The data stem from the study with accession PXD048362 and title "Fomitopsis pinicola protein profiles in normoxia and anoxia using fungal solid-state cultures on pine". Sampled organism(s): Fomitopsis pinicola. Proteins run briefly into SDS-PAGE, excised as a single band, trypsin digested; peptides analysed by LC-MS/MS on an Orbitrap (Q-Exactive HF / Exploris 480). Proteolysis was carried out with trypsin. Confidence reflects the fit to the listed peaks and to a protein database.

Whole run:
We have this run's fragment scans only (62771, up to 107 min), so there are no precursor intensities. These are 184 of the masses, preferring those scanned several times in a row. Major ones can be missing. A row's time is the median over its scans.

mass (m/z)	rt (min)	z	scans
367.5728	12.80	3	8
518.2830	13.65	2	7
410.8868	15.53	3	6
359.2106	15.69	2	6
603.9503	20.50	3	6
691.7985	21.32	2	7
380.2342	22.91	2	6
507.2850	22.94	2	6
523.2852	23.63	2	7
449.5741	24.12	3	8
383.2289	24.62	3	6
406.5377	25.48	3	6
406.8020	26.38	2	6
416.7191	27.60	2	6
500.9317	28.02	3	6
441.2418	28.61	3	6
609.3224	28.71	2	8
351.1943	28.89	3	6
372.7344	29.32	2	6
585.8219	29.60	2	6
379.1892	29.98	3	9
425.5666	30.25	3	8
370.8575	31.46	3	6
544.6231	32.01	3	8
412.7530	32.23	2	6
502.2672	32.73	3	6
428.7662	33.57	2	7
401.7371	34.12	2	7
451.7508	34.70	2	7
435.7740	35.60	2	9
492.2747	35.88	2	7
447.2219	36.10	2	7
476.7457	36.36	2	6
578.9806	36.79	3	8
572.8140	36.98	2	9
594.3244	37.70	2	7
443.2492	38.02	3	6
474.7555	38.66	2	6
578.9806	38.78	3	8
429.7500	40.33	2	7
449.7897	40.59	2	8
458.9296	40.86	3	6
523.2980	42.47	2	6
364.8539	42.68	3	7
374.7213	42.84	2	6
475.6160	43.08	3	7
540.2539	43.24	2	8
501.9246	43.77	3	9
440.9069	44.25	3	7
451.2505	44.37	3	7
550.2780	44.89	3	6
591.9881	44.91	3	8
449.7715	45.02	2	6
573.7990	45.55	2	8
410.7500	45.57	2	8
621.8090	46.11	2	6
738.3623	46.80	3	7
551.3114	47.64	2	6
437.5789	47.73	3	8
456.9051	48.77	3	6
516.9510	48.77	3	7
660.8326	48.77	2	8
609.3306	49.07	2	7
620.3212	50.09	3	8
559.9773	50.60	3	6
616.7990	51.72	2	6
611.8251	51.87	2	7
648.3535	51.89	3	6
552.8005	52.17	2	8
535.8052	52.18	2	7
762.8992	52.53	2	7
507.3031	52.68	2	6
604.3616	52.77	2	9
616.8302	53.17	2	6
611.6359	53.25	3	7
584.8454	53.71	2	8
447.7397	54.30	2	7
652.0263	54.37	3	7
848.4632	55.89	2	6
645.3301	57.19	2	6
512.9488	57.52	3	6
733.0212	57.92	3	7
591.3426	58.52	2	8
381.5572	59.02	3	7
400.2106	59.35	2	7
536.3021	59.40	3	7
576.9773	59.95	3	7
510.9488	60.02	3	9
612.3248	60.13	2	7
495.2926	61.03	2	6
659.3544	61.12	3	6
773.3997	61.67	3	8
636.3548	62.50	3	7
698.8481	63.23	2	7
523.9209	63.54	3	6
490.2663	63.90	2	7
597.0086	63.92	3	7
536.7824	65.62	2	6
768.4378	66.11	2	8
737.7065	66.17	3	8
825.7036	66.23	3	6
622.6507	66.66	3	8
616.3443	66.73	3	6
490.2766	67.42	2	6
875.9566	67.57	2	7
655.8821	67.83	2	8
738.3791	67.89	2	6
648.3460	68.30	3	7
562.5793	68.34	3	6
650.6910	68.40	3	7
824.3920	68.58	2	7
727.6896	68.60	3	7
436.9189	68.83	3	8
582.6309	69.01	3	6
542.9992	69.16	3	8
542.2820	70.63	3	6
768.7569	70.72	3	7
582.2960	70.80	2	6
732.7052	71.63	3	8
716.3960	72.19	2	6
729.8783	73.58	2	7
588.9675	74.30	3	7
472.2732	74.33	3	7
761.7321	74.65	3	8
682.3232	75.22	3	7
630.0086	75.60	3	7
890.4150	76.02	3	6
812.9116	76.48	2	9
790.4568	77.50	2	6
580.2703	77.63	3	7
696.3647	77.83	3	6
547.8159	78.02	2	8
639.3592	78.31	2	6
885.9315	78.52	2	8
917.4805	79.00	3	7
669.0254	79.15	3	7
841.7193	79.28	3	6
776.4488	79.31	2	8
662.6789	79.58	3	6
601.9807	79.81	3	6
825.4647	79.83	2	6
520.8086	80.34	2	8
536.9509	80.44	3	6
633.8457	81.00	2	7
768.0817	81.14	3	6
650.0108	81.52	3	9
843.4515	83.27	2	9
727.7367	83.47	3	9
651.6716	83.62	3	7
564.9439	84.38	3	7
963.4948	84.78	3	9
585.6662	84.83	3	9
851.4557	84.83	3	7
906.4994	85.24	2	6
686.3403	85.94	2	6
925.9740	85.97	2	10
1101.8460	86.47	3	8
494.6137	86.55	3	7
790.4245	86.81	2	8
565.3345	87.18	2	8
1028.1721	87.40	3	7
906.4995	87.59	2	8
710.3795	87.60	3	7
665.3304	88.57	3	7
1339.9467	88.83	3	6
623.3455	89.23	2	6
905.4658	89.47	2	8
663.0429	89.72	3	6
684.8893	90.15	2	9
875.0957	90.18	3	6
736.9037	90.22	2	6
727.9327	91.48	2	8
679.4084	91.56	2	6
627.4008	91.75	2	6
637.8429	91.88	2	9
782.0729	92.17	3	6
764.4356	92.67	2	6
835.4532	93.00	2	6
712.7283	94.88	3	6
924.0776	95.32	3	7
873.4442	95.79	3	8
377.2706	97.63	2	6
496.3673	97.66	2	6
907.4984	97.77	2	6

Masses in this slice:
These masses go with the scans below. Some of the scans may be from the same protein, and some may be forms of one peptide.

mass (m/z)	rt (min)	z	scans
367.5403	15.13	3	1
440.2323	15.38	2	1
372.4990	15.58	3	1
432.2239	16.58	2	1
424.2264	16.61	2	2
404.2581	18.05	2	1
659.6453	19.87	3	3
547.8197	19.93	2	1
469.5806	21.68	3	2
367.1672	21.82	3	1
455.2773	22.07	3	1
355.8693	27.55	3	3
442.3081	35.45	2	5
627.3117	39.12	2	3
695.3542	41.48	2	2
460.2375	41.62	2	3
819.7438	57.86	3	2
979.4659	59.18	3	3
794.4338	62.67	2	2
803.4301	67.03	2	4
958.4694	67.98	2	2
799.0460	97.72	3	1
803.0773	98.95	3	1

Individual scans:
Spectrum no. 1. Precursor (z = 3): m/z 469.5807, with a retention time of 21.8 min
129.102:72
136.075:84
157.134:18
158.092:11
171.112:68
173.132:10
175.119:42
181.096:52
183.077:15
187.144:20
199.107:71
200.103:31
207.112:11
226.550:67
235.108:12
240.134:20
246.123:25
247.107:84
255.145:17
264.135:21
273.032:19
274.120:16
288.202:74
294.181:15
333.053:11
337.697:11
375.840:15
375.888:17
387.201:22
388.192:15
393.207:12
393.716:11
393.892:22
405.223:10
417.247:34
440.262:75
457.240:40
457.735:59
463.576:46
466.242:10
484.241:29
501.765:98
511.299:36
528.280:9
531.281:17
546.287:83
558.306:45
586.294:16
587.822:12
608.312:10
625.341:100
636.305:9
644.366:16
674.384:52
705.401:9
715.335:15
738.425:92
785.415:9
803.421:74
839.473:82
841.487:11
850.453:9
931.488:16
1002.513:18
Fragment matches: 175.119 [y1]; 288.202 [y2]; 417.247 [y3]; 546.287 [y4]; 674.384 [y5]; 337.697 [y5++]; 803.421 [y6]; 931.488 [y7]; 466.242 [y7++]; 1002.513 [y8]; 501.765 [y8++]; 558.306 [y9++]; 158.092 [y1-NH3]; 528.280 [y4-H2O]; 785.415 [y6-H2O]; 393.207 [y6-H2O++]; 457.240 [y7-H2O++]; 457.735 [y7-NH3++]; 274.120 [b2-H2O]; 387.201 [b3-H2O]; 388.192 [b3-NH3]; 586.294 [b5-H2O]; 715.335 [b6-H2O]; 264.135 [a2]; 463.576 [parent-H2O+++]; 200.103 [internal AQ]; 136.075 [immonium Y]
Assignment: QYLAQEKEEIR
How sure: secure
Competing matches: none found
Protein: 60S ribosomal protein L7 (FOMPIDRAFT_1024565, S8E162, Fomitopsis schrenkii)
Probably mixed in: PTINAPAPR, charge 2, m/z 468.77; its peaks: 199.107 [b2]; 440.262 [y4]; 511.299 [y5]; 625.341 [y6]; 738.425 [y7]; 839.473 [y8]

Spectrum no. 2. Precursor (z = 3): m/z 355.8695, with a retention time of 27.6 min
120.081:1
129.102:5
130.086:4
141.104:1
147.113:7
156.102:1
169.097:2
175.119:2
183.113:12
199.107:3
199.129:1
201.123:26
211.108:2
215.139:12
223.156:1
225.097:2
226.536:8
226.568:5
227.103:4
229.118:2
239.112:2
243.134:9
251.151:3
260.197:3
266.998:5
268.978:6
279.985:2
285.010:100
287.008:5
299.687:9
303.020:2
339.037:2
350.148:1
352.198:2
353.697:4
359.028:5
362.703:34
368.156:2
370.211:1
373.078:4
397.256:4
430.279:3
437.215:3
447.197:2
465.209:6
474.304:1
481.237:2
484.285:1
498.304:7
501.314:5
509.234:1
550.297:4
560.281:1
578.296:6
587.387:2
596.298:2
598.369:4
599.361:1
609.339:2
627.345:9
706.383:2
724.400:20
Fragment matches: 147.113 [y1]; 260.197 [y2]; 397.256 [y3]; 199.129 [y3++]; 498.304 [y4]; 627.345 [y5]; 724.400 [y6]; 362.703 [y6++]; 243.134 [b2]; 129.102 [y1-H2O]; 130.086 [y1-NH3]; 609.339 [y5-H2O]; 706.383 [y6-H2O]; 353.697 [y6-H2O++]; 215.139 [a2]; 350.148 [internal ETH-H2O]; 352.198 [internal THL]; 368.156 [internal ETH]; 465.209 [internal PETH]; 481.237 [internal ETHL]; 578.296 [internal PETHL]
Assignment: IEVPETHLK
How sure: secure
Competing matches: none found
Protein: 60S ribosomal protein L7 (FOMPIDRAFT_1024565, S8E162, Fomitopsis schrenkii)

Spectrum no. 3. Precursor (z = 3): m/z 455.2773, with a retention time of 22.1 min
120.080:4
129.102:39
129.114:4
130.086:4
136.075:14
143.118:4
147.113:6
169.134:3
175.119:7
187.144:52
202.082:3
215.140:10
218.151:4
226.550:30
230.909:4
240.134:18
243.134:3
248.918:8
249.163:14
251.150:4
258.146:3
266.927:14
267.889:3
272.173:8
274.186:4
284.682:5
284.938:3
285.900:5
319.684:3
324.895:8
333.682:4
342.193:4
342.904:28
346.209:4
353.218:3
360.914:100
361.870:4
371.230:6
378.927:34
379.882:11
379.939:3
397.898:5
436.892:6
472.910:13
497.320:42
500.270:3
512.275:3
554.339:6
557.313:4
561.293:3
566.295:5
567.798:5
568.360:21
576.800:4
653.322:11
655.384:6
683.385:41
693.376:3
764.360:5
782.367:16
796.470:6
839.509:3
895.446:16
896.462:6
Fragment matches: 175.119 [y1]; 272.173 [y2]; 497.320 [y4]; 249.163 [y4++]; 568.360 [y5]; 284.682 [y5++]; 554.339 [b5]; 683.385 [b6]; 342.193 [b6++]; 796.470 [b7]; 333.682 [b6-NH3++]; 129.114 [immonium R]
Assignment: IRGINEIAPKPR
How sure: secure
Competing matches: none found
Protein: 60S ribosomal protein L7 (FOMPIDRAFT_1024565, S8E162, Fomitopsis schrenkii)
Probably mixed in: TLEKIESGYQAK, charge 3, m/z 456.25; its peaks: 147.113 [y1]; 215.140 [b2]; 218.151 [y2]; 346.209 [y3]; 566.295 [y5]; 653.322 [y6]; 782.367 [y7]

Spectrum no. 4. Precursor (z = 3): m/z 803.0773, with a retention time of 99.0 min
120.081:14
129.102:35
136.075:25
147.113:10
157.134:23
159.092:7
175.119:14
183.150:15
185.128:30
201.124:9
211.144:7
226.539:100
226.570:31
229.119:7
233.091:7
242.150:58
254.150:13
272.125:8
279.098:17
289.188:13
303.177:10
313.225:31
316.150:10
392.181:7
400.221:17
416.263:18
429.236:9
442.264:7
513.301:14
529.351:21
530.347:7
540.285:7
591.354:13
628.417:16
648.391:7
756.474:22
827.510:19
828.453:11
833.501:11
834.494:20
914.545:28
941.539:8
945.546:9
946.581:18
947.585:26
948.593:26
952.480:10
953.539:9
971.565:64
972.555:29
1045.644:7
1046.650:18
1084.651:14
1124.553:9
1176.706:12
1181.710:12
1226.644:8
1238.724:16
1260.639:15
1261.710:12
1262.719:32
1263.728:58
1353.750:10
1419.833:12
Fragment matches: 147.113 [y1]; 1260.639 [y11]; 279.098 [b2]; 392.181 [b3]; 129.102 [y1-H2O]; 120.081 [immonium F]; 136.075 [immonium Y]
Assignment: YDILSVEDLVHEIFTAGPNFK
How sure: uncertain
Competing matches: none found
Protein: 60S ribosomal protein L7 (FOMPIDRAFT_1024565, S8E162, Fomitopsis schrenkii), if the peptide is right

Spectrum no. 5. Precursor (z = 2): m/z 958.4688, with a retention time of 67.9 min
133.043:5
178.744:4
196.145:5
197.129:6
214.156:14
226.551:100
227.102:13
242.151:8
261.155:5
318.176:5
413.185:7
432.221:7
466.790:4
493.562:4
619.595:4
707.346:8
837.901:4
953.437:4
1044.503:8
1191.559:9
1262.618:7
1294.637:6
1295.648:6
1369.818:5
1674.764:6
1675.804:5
Fragment matches: 261.155 [y2]; 318.176 [y3]; 432.221 [y4]; 1044.503 [y9]; 1191.559 [y10]; 1262.618 [y11]; 1674.764 [y14]; 837.901 [y14++]; 242.151 [b2]; 707.346 [b6-H2O]; 214.156 [a2]; 413.185 [internal PEW]
Assignment: QLPEWAFNQQEINGNK
How sure: probable
Competing matches: none found
Protein: Dolichyl-phosphate-mannose--protein mannosyltransferase (FOMPIDRAFT_1162813, S8FH73, Fomitopsis schrenkii)

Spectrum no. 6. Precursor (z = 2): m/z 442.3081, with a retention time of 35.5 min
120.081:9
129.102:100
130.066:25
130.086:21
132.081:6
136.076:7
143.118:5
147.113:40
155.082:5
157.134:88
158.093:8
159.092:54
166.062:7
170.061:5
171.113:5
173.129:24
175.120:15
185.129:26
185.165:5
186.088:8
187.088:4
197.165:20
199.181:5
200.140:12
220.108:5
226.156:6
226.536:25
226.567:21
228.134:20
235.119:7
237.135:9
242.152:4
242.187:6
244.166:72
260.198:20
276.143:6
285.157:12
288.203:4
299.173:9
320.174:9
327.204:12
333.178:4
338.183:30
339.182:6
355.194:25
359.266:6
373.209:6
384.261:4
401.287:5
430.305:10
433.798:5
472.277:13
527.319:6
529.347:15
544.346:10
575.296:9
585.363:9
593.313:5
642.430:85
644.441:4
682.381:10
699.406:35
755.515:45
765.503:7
Fragment matches: 175.120 [y1]; 288.203 [y2]; 401.287 [y3]; 529.347 [y4]; 642.430 [y5]; 755.515 [y6]; 242.187 [b2]; 158.093 [y1-NH3]; 384.261 [y3-NH3]; 433.798 [parent-NH3++]
Assignment: KILQLLR
How sure: probable
Competing matches: none found
Protein: 60S ribosomal protein L7 (FOMPIDRAFT_1024565, S8E162, Fomitopsis schrenkii)
Probably mixed in: ALNLVEPK, charge 2, m/z 442.27; its peaks: 147.113 [y1]; 185.129 [b2]; 244.166 [y2]; 299.173 [b3]; 373.209 [y3]; 472.277 [y4]; 585.363 [y5]; 699.406 [y6]

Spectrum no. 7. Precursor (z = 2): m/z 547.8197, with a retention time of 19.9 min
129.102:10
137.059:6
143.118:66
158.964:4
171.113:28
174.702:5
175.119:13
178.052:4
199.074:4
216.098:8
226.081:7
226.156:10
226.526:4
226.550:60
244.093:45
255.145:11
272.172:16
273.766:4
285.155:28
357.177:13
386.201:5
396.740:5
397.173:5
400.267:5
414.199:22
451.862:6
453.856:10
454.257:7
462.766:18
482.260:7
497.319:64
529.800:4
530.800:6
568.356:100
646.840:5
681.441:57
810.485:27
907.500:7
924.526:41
Compared with scan 3, this peptide measures about 269.19 Da lighter. The peaks in common include that scan's y1, y2, y4 and y5. Shifted by that mass: that scan's b5 to 285.155 (b3 here), b6 to 414.199 (b4 here).
Fragment matches: 175.119 [y1]; 272.172 [y2]; 400.267 [y3]; 497.319 [y4]; 568.356 [y5]; 681.441 [y6]; 810.485 [y7]; 924.526 [y8]; 462.766 [y8++]; 171.113 [b2]; 285.155 [b3]; 414.199 [b4]; 255.145 [y2-NH3]; 396.740 [y7-H2O++]; 907.500 [y8-NH3]; 454.257 [y8-NH3++]; 397.173 [b4-NH3]; 143.118 [a2]; 386.201 [a4]; 216.098 [internal NE-CO]; 226.081 [internal NE-H2O]; 226.156 [internal PK]; 244.093 [internal NE]; 357.177 [internal INE]
Assignment: GINEIAPKPR
How sure: secure
Competing matches: none found
Protein: 60S ribosomal protein L7 (FOMPIDRAFT_1024565, S8E162, Fomitopsis schrenkii)

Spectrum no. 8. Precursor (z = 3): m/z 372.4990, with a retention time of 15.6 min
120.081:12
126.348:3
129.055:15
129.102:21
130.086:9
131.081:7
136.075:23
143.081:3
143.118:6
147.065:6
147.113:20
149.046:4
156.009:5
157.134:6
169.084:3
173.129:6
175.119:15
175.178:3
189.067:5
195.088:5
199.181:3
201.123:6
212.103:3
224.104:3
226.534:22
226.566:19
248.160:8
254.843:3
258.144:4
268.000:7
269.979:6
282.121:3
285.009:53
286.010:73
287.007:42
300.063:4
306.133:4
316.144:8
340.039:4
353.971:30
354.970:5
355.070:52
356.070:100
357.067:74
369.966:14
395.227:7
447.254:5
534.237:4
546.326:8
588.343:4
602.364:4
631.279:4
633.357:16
Fragment matches: 147.113 [y1]; 248.160 [y2]; 395.227 [y3]; 195.088 [b2]; 282.121 [b3]; 129.102 [y1-H2O]; 130.086 [y1-NH3]; 120.081 [immonium F]; 136.075 [immonium Y]
Assignment: GHSM[Oxidation]EYFTK
How sure: probable
Competing matches: none found
Protein: Dolichyl-phosphate-mannose--protein mannosyltransferase (FOMPIDRAFT_1162813, S8FH73, Fomitopsis schrenkii)

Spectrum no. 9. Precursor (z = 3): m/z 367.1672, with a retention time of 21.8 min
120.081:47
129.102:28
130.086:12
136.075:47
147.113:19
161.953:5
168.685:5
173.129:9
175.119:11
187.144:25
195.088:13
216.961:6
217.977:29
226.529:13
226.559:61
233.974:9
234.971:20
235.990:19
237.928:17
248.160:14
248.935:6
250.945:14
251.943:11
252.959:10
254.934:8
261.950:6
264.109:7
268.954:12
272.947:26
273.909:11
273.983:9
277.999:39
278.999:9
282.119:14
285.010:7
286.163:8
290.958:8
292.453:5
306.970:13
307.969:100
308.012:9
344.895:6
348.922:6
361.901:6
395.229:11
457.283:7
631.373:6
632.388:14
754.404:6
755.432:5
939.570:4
Against scan 8, the neutral mass is about 16.00 Da lighter. The peaks in common include that scan's b2, b3, y1, y2 and y3.
Fragment matches: 147.113 [y1]; 248.160 [y2]; 395.229 [y3]; 195.088 [b2]; 282.119 [b3]; 129.102 [y1-H2O]; 130.086 [y1-NH3]; 264.109 [b3-H2O]; 120.081 [immonium F]; 136.075 [immonium Y]
Assignment: GHSMEYFTK
How sure: secure
Competing matches: none found
Protein: Dolichyl-phosphate-mannose--protein mannosyltransferase (FOMPIDRAFT_1162813, S8FH73, Fomitopsis schrenkii)

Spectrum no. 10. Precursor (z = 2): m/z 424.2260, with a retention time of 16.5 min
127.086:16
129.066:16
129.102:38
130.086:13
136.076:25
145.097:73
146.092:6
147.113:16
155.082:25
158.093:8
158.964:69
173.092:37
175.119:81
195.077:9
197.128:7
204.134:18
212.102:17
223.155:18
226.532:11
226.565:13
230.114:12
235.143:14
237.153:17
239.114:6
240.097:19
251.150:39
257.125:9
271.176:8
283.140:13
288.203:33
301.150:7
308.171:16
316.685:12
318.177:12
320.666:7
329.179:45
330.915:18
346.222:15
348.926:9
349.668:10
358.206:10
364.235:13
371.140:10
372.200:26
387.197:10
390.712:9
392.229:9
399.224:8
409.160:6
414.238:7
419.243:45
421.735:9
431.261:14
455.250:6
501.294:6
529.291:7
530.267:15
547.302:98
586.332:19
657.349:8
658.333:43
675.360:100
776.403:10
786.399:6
Fragment matches: 175.119 [y1]; 288.203 [y2]; 419.243 [y3]; 547.302 [y4]; 675.360 [y5]; 776.403 [y6]; 173.092 [b2]; 301.150 [b3]; 158.093 [y1-NH3]; 271.176 [y2-NH3]; 529.291 [y4-H2O]; 658.333 [y5-NH3]; 155.082 [b2-H2O]; 283.140 [b3-H2O]; 145.097 [a2]; 212.102 [internal TQ-H2O]; 230.114 [internal TQ]; 257.125 [internal QQ]
Assignment: ATQQMLR
How sure: secure
Competing matches: none found
Protein: 60S ribosomal protein L7 (FOMPIDRAFT_1024565, S8E162, Fomitopsis schrenkii)
Probably mixed in: HILHNQVLNGK, charge 3, m/z 424.91; its peaks: 147.113 [y1]; 204.134 [y2]; 251.150 [b2]; 318.177 [y3]; 364.235 [b3]; 431.261 [y4]; 501.294 [b4]

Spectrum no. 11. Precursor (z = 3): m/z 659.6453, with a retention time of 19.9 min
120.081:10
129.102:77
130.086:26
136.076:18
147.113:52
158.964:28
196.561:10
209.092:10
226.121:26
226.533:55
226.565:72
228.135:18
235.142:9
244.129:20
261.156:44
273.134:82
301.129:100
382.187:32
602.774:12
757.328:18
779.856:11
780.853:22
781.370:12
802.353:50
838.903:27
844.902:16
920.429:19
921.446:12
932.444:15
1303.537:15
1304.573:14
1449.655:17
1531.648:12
Fragment matches: 147.113 [y1]; 261.156 [y2]; 1449.655 [y13]; 838.903 [y15++]; 920.429 [y16++]; 301.129 [b2]; 757.328 [b7]; 802.353 [b14++]; 129.102 [y1-H2O]; 130.086 [y1-NH3]; 244.129 [y2-NH3]; 780.853 [y14-NH3++]; 382.187 [b3-H2O]; 273.134 [a2]; 228.135 [internal VQ]; 120.081 [immonium F]; 136.076 [immonium Y]
Assignment: HYVQGGDFGNREENINK
How sure: probable
Competing matches: none found
Protein: 60S ribosomal protein L7 (FOMPIDRAFT_1024565, S8E162, Fomitopsis schrenkii)

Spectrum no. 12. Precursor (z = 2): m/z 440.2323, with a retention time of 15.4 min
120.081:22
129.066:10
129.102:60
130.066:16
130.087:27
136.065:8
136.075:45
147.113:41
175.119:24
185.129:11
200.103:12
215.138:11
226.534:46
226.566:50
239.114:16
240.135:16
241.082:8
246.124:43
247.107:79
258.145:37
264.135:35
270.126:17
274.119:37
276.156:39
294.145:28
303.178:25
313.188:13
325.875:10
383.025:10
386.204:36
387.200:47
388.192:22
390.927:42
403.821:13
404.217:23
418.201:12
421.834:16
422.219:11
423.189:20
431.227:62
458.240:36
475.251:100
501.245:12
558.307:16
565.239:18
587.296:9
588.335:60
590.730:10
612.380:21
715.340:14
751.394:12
Relative to scan 1, this peptide measures about 527.27 Da lighter. Moved by the same mass: scan 1's y5 to 147.113 (y1 here), y6 to 276.156 (y2 here), y7 to 404.217 (y3 here), y8 to 475.251 (y4 here).
Fragment matches: 147.113 [y1]; 276.156 [y2]; 404.217 [y3]; 475.251 [y4]; 588.335 [y5]; 751.394 [y6]; 129.102 [y1-H2O]; 130.087 [y1-NH3]; 258.145 [y2-H2O]; 386.204 [y3-H2O]; 274.119 [b2-H2O]; 387.200 [b3-H2O]; 458.240 [b4-H2O]; 715.340 [b6-H2O]; 264.135 [a2]; 431.227 [parent-H2O++]; 185.129 [internal LA]; 200.103 [internal AQ]; 313.188 [internal LAQ]; 136.075 [immonium Y]
Assignment: QYLAQEK
How sure: secure
Competing matches: none found
Protein: 60S ribosomal protein L7 (FOMPIDRAFT_1024565, S8E162, Fomitopsis schrenkii)

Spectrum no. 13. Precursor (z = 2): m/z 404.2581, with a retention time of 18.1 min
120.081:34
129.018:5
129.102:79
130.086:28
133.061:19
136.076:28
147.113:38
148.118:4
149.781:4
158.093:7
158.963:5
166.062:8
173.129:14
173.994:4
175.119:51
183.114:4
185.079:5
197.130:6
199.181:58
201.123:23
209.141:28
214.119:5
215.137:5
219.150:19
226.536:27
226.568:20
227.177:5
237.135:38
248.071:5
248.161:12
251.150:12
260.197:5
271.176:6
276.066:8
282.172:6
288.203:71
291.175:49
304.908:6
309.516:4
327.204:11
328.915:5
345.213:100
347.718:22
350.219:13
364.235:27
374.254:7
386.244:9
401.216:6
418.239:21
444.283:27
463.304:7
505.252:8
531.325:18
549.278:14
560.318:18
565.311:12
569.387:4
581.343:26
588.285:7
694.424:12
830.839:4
Fragment matches: 147.113 [y1]; 248.161 [y2]; 345.213 [y3]; 444.283 [y4]; 581.343 [y5]; 291.175 [y5++]; 694.424 [y6]; 347.718 [y6++]; 227.177 [b2]; 364.235 [b3]; 463.304 [b4]; 129.102 [y1-H2O]; 130.086 [y1-NH3]; 327.204 [y3-H2O]; 282.172 [y5-H2O++]; 199.181 [a2]; 350.219 [internal IHV]; 148.118 [y1 isotope]
Assignment: IIHVPTK
How sure: probable
Competing matches: LIHVPTK (outside chance)
Protein: Dolichyl-phosphate-mannose--protein mannosyltransferase (FOMPIDRAFT_1162813, S8FH73, Fomitopsis schrenkii)

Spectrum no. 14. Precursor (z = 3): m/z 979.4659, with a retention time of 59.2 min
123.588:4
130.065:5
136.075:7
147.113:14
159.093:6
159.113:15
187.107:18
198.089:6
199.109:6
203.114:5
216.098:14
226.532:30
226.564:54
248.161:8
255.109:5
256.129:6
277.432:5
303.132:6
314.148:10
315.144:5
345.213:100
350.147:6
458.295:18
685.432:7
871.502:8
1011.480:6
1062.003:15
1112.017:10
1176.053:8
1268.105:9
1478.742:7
Fragment matches: 147.113 [y1]; 248.161 [y2]; 345.213 [y3]; 458.295 [y4]; 685.432 [y6]; 871.502 [y7]; 1478.742 [y12]; 1011.480 [y17++]; 1062.003 [y18++]; 1268.105 [y22++]; 187.107 [b2]; 256.129 [b3-H2O]; 159.113 [a2]; 198.089 [internal SQ-H2O]; 199.109 [internal PT]; 216.098 [internal SQ]; 303.132 [internal SSQ]; 314.148 [internal QGQ]; 315.144 [internal WQ]; 136.075 [immonium Y]; 159.093 [immonium W]
Assignment: VSSQGQQVTGYGHEDTNNYWQVIPTK
How sure: probable
Competing matches: none found
Protein: Dolichyl-phosphate-mannose--protein mannosyltransferase (FOMPIDRAFT_1162813, S8FH73, Fomitopsis schrenkii)

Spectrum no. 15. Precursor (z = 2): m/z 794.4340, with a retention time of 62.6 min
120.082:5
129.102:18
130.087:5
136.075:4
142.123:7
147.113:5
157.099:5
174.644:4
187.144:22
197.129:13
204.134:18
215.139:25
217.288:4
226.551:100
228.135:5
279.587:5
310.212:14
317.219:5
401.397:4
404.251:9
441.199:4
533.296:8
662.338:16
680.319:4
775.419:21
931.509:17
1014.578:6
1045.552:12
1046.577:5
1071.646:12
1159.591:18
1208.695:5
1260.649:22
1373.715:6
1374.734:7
Fragment matches: 147.113 [y1]; 204.134 [y2]; 317.219 [y3]; 404.251 [y4]; 533.296 [y5]; 662.338 [y6]; 775.419 [y7]; 931.509 [y9]; 1045.552 [y10]; 1159.591 [y11]; 1260.649 [y12]; 1373.715 [y13]; 215.139 [b2]; 129.102 [y1-H2O]; 130.087 [y1-NH3]; 197.129 [b2-H2O]; 310.212 [b3-H2O]; 187.144 [a2]; 157.099 [internal GV]
Assignment: ITLTNNGVIEESLGK
How sure: secure
Competing matches: none found
Protein: 60S ribosomal protein L7 (FOMPIDRAFT_1024565, S8E162, Fomitopsis schrenkii)

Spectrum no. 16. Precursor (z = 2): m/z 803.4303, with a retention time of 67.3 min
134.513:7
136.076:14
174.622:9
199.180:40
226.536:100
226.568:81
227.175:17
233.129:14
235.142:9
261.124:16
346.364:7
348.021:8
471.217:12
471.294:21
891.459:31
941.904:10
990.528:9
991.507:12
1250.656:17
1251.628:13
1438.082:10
Fragment matches: 471.294 [y4]; 891.459 [y8]; 990.528 [y9]; 1250.656 [y11]; 227.175 [b2]; 199.180 [a2]; 136.076 [immonium Y]
Assignment: LIEPYVAYGEPNLK
How sure: probable
Competing matches: none found
Protein: 60S ribosomal protein L7 (FOMPIDRAFT_1024565, S8E162, Fomitopsis schrenkii)

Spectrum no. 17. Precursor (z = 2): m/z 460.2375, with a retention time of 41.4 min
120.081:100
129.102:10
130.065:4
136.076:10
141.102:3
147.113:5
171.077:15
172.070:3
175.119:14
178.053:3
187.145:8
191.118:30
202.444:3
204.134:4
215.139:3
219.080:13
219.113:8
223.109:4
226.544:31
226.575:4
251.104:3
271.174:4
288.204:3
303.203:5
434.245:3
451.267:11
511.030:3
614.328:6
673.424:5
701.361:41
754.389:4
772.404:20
Fragment matches: 175.119 [y1]; 288.204 [y2]; 451.267 [y3]; 614.328 [y4]; 701.361 [y5]; 772.404 [y6]; 219.113 [b2]; 271.174 [y2-NH3]; 434.245 [y3-NH3]; 754.389 [y6-H2O]; 191.118 [a2]; 223.109 [internal SY-CO]; 251.104 [internal SY]; 120.081 [immonium F]; 136.076 [immonium Y]
Assignment: FASYYIR
How sure: secure
Competing matches: none found
Protein: Dolichyl-phosphate-mannose--protein mannosyltransferase (FOMPIDRAFT_1162813, S8FH73, Fomitopsis schrenkii)

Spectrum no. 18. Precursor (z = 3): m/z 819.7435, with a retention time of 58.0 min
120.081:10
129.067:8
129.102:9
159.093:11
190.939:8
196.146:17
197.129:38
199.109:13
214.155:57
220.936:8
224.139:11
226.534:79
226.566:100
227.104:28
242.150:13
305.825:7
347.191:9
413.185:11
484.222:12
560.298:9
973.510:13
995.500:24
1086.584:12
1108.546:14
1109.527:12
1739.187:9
Compared with scan 5, the neutral mass is about 541.29 Da heavier. The peaks in common include that scan's b2. Moved by the same mass, divided by the ion's charge: that scan's y4 to 973.510 (y9 here), y14++ to 1108.546 (y19++ here).
Fragment matches: 347.191 [y3]; 560.298 [y5]; 973.510 [y9]; 1086.584 [y10]; 995.500 [y17++]; 1108.546 [y19++]; 242.150 [b2]; 129.102 [y1-H2O]; 224.139 [b2-H2O]; 214.155 [a2]; 413.185 [internal PEW]; 484.222 [internal PEWA]; 120.081 [immonium F]; 159.093 [immonium W]
Assignment: QLPEWAFNQQEINGNKNVAEK
How sure: probable
Competing matches: none found
Protein: Dolichyl-phosphate-mannose--protein mannosyltransferase (FOMPIDRAFT_1162813, S8FH73, Fomitopsis schrenkii)

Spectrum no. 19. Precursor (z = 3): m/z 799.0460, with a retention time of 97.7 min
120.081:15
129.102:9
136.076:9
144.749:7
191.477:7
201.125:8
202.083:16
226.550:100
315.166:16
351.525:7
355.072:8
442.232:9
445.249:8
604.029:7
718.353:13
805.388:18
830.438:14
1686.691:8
Fragment matches: 445.249 [y4]; 718.353 [y7]; 805.388 [y8]; 202.083 [b2]; 315.166 [b3]; 442.232 [internal DNIV]; 120.081 [immonium F]
Assignment: SNIWFIDNIVEEESGTDVGNR at M+1
How sure: probable
Competing matches: none found
Protein: Dolichyl-phosphate-mannose--protein mannosyltransferase (FOMPIDRAFT_1162813, S8FH73, Fomitopsis schrenkii)

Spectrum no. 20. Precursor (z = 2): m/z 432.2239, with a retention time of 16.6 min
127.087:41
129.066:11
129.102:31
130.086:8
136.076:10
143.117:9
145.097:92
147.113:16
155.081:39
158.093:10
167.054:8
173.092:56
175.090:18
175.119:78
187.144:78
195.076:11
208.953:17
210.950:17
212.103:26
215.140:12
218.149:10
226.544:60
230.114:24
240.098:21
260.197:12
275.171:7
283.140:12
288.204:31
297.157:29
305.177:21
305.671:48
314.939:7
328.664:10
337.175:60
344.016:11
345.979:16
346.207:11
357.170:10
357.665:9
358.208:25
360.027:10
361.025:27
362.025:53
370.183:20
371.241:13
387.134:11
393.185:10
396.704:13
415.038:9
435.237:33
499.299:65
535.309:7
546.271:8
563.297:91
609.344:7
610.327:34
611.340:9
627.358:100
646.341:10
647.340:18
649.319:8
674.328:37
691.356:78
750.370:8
Compared with scan 10, the neutral mass is about 16.00 Da heavier. Shared peaks include that scan's b2, y1 and y2. Shifted by that mass: that scan's y3 to 435.237, y4 to 563.297, y5 to 691.356.
Fragment matches: 175.119 [y1]; 288.204 [y2]; 435.237 [y3]; 563.297 [y4]; 691.356 [y5]; 396.704 [y6++]; 173.092 [b2]; 158.093 [y1-NH3]; 371.241 [y3-CH4SO]; 499.299 [y4-CH4SO]; 546.271 [y4-NH3]; 627.358 [y5-CH4SO]; 674.328 [y5-NH3]; 155.081 [b2-H2O]; 283.140 [b3-H2O]; 145.097 [a2]
Assignment: ATQQM[Oxidation]LR
How sure: secure
Competing matches: none found
Protein: 60S ribosomal protein L7 (FOMPIDRAFT_1024565, S8E162, Fomitopsis schrenkii)

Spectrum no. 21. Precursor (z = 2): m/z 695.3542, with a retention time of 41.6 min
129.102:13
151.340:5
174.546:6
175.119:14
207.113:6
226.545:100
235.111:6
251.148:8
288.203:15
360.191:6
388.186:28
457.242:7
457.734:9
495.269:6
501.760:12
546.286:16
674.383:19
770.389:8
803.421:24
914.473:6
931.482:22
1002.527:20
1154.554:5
Relative to scan 1, this peptide measures about 17.03 Da lighter. Shared peaks include that scan's y1, y2, y4, y5, y6, y7, y8 and y8++.
Fragment matches: 175.119 [y1]; 288.203 [y2]; 546.286 [y4]; 674.383 [y5]; 803.421 [y6]; 931.482 [y7]; 1002.527 [y8]; 501.760 [y8++]; 388.186 [b3]; 457.242 [y7-H2O++]; 457.734 [y7-NH3++]; 360.191 [a3]
Assignment: [Gln->pyro-Glu]-QYLAQEKEEIR
How sure: secure
Competing matches: none found
Protein: 60S ribosomal protein L7 (FOMPIDRAFT_1024565, S8E162, Fomitopsis schrenkii)

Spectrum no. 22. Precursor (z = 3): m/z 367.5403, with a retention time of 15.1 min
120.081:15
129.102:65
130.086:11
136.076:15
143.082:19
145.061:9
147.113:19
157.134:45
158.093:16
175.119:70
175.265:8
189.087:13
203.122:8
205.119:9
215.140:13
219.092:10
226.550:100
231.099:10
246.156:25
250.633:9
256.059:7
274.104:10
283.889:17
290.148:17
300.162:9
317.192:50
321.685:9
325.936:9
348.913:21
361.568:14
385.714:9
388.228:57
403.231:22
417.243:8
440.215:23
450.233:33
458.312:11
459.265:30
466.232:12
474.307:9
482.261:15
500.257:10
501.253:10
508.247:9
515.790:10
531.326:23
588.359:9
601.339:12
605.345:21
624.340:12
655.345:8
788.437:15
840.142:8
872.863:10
Fragment matches: 175.119 [y1]; 246.156 [y2]; 317.192 [y3]; 388.228 [y4]; 459.265 [y5]; 601.339 [y7]; 158.093 [y1-NH3]; 300.162 [y3-NH3]; 482.261 [b4-H2O]; 231.099 [a2]
Assignment: EEKLAAAAAAR
How sure: secure
Competing matches: none found
Protein: 60S ribosomal protein L7 (FOMPIDRAFT_1024565, S8E162, Fomitopsis schrenkii)

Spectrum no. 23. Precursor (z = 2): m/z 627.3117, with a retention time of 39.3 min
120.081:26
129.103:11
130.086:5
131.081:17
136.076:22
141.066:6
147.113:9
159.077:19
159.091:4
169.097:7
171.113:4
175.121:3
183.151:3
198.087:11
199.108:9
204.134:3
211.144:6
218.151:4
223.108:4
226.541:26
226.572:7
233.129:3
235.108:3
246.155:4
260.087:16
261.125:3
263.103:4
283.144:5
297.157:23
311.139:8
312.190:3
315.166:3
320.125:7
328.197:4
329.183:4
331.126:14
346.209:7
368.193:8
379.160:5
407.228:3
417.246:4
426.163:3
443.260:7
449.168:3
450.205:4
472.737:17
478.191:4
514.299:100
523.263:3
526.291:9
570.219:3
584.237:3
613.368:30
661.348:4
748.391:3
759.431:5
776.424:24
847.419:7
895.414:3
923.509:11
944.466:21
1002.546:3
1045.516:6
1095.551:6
Fragment matches: 147.113 [y1]; 218.151 [y2]; 346.209 [y3]; 417.246 [y4]; 514.299 [y5]; 613.368 [y6]; 776.424 [y7]; 923.509 [y8]; 1095.551 [y10]; 159.077 [b2]; 331.126 [b4]; 478.191 [b5]; 129.103 [y1-H2O]; 130.086 [y1-NH3]; 328.197 [y3-H2O]; 329.183 [y3-NH3]; 141.066 [b2-H2O]; 198.087 [b3-H2O]; 131.081 [a2]; 169.097 [internal PA]; 235.108 [internal DF-CO]; 260.087 [internal SGD]; 263.103 [internal DF]; 283.144 [internal FY-CO]; 297.157 [internal PAQ]; 311.139 [internal FY]; 320.125 [internal GDF]; 368.193 [internal PAQA]; 120.081 [immonium F]; 136.076 [immonium Y]
Assignment: ASGDFYVPAQAK
How sure: secure
Competing matches: none found
Protein: 60S ribosomal protein L7 (FOMPIDRAFT_1024565, S8E162, Fomitopsis schrenkii)

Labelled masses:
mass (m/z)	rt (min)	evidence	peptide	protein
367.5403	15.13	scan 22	EEKLAAAAAAR	60S ribosomal protein L7 (S8E162)
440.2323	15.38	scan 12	QYLAQEK	60S ribosomal protein L7 (S8E162)
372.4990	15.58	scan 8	GHSM[Oxidation]EYFTK	Dolichyl-phosphate-mannose--protein mannosyltransferase (S8FH73)
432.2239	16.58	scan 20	ATQQM[Oxidation]LR	60S ribosomal protein L7 (S8E162)
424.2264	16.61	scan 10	ATQQMLR	60S ribosomal protein L7 (S8E162)
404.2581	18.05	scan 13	IIHVPTK	Dolichyl-phosphate-mannose--protein mannosyltransferase (S8FH73)
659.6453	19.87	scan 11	HYVQGGDFGNREENINK	60S ribosomal protein L7 (S8E162)
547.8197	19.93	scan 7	GINEIAPKPR	60S ribosomal protein L7 (S8E162)
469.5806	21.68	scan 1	QYLAQEKEEIR	60S ribosomal protein L7 (S8E162)
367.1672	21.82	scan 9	GHSMEYFTK	Dolichyl-phosphate-mannose--protein mannosyltransferase (S8FH73)
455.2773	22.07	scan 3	IRGINEIAPKPR	60S ribosomal protein L7 (S8E162)
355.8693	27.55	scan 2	IEVPETHLK	60S ribosomal protein L7 (S8E162)
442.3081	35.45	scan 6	KILQLLR	60S ribosomal protein L7 (S8E162)
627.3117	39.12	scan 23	ASGDFYVPAQAK	60S ribosomal protein L7 (S8E162)
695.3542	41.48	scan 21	[Gln->pyro-Glu]-QYLAQEKEEIR	60S ribosomal protein L7 (S8E162)
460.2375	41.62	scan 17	FASYYIR	Dolichyl-phosphate-mannose--protein mannosyltransferase (S8FH73)
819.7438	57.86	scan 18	QLPEWAFNQQEINGNKNVAEK	Dolichyl-phosphate-mannose--protein mannosyltransferase (S8FH73)
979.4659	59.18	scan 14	VSSQGQQVTGYGHEDTNNYWQVIPTK	Dolichyl-phosphate-mannose--protein mannosyltransferase (S8FH73)
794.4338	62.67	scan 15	ITLTNNGVIEESLGK	60S ribosomal protein L7 (S8E162)
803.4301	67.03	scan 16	LIEPYVAYGEPNLK	60S ribosomal protein L7 (S8E162)
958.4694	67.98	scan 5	QLPEWAFNQQEINGNK	Dolichyl-phosphate-mannose--protein mannosyltransferase (S8FH73)
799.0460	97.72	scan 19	SNIWFIDNIVEEESGTDVGNR at M+1	Dolichyl-phosphate-mannose--protein mannosyltransferase (S8FH73)
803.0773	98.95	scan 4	YDILSVEDLVHEIFTAGPNFK (uncertain)	60S ribosomal protein L7 (S8E162), if the peptide is right

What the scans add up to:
- Scans 1, 2, 3, 6, 7, 10, 11, 12, 15, 16, 20, 21, 22 and 23: 12 peptides of 60S ribosomal protein L7 (FOMPIDRAFT_1024565, S8E162, Fomitopsis schrenkii). These scans cover residues 13-21, 31-41, 61-71, 78-89, 96-114, 129-149, 168-182 and 228-244 of its 250 residues. Scan 4 may belong here too.
- Scans 5, 8, 9, 13, 14, 17, 18 and 19: 7 peptides of Dolichyl-phosphate-mannose--protein mannosyltransferase (FOMPIDRAFT_1162813, S8FH73, Fomitopsis schrenkii). These scans cover residues 33-39, 213-221, 312-337, 419-425 and 434-475 of its 714 residues.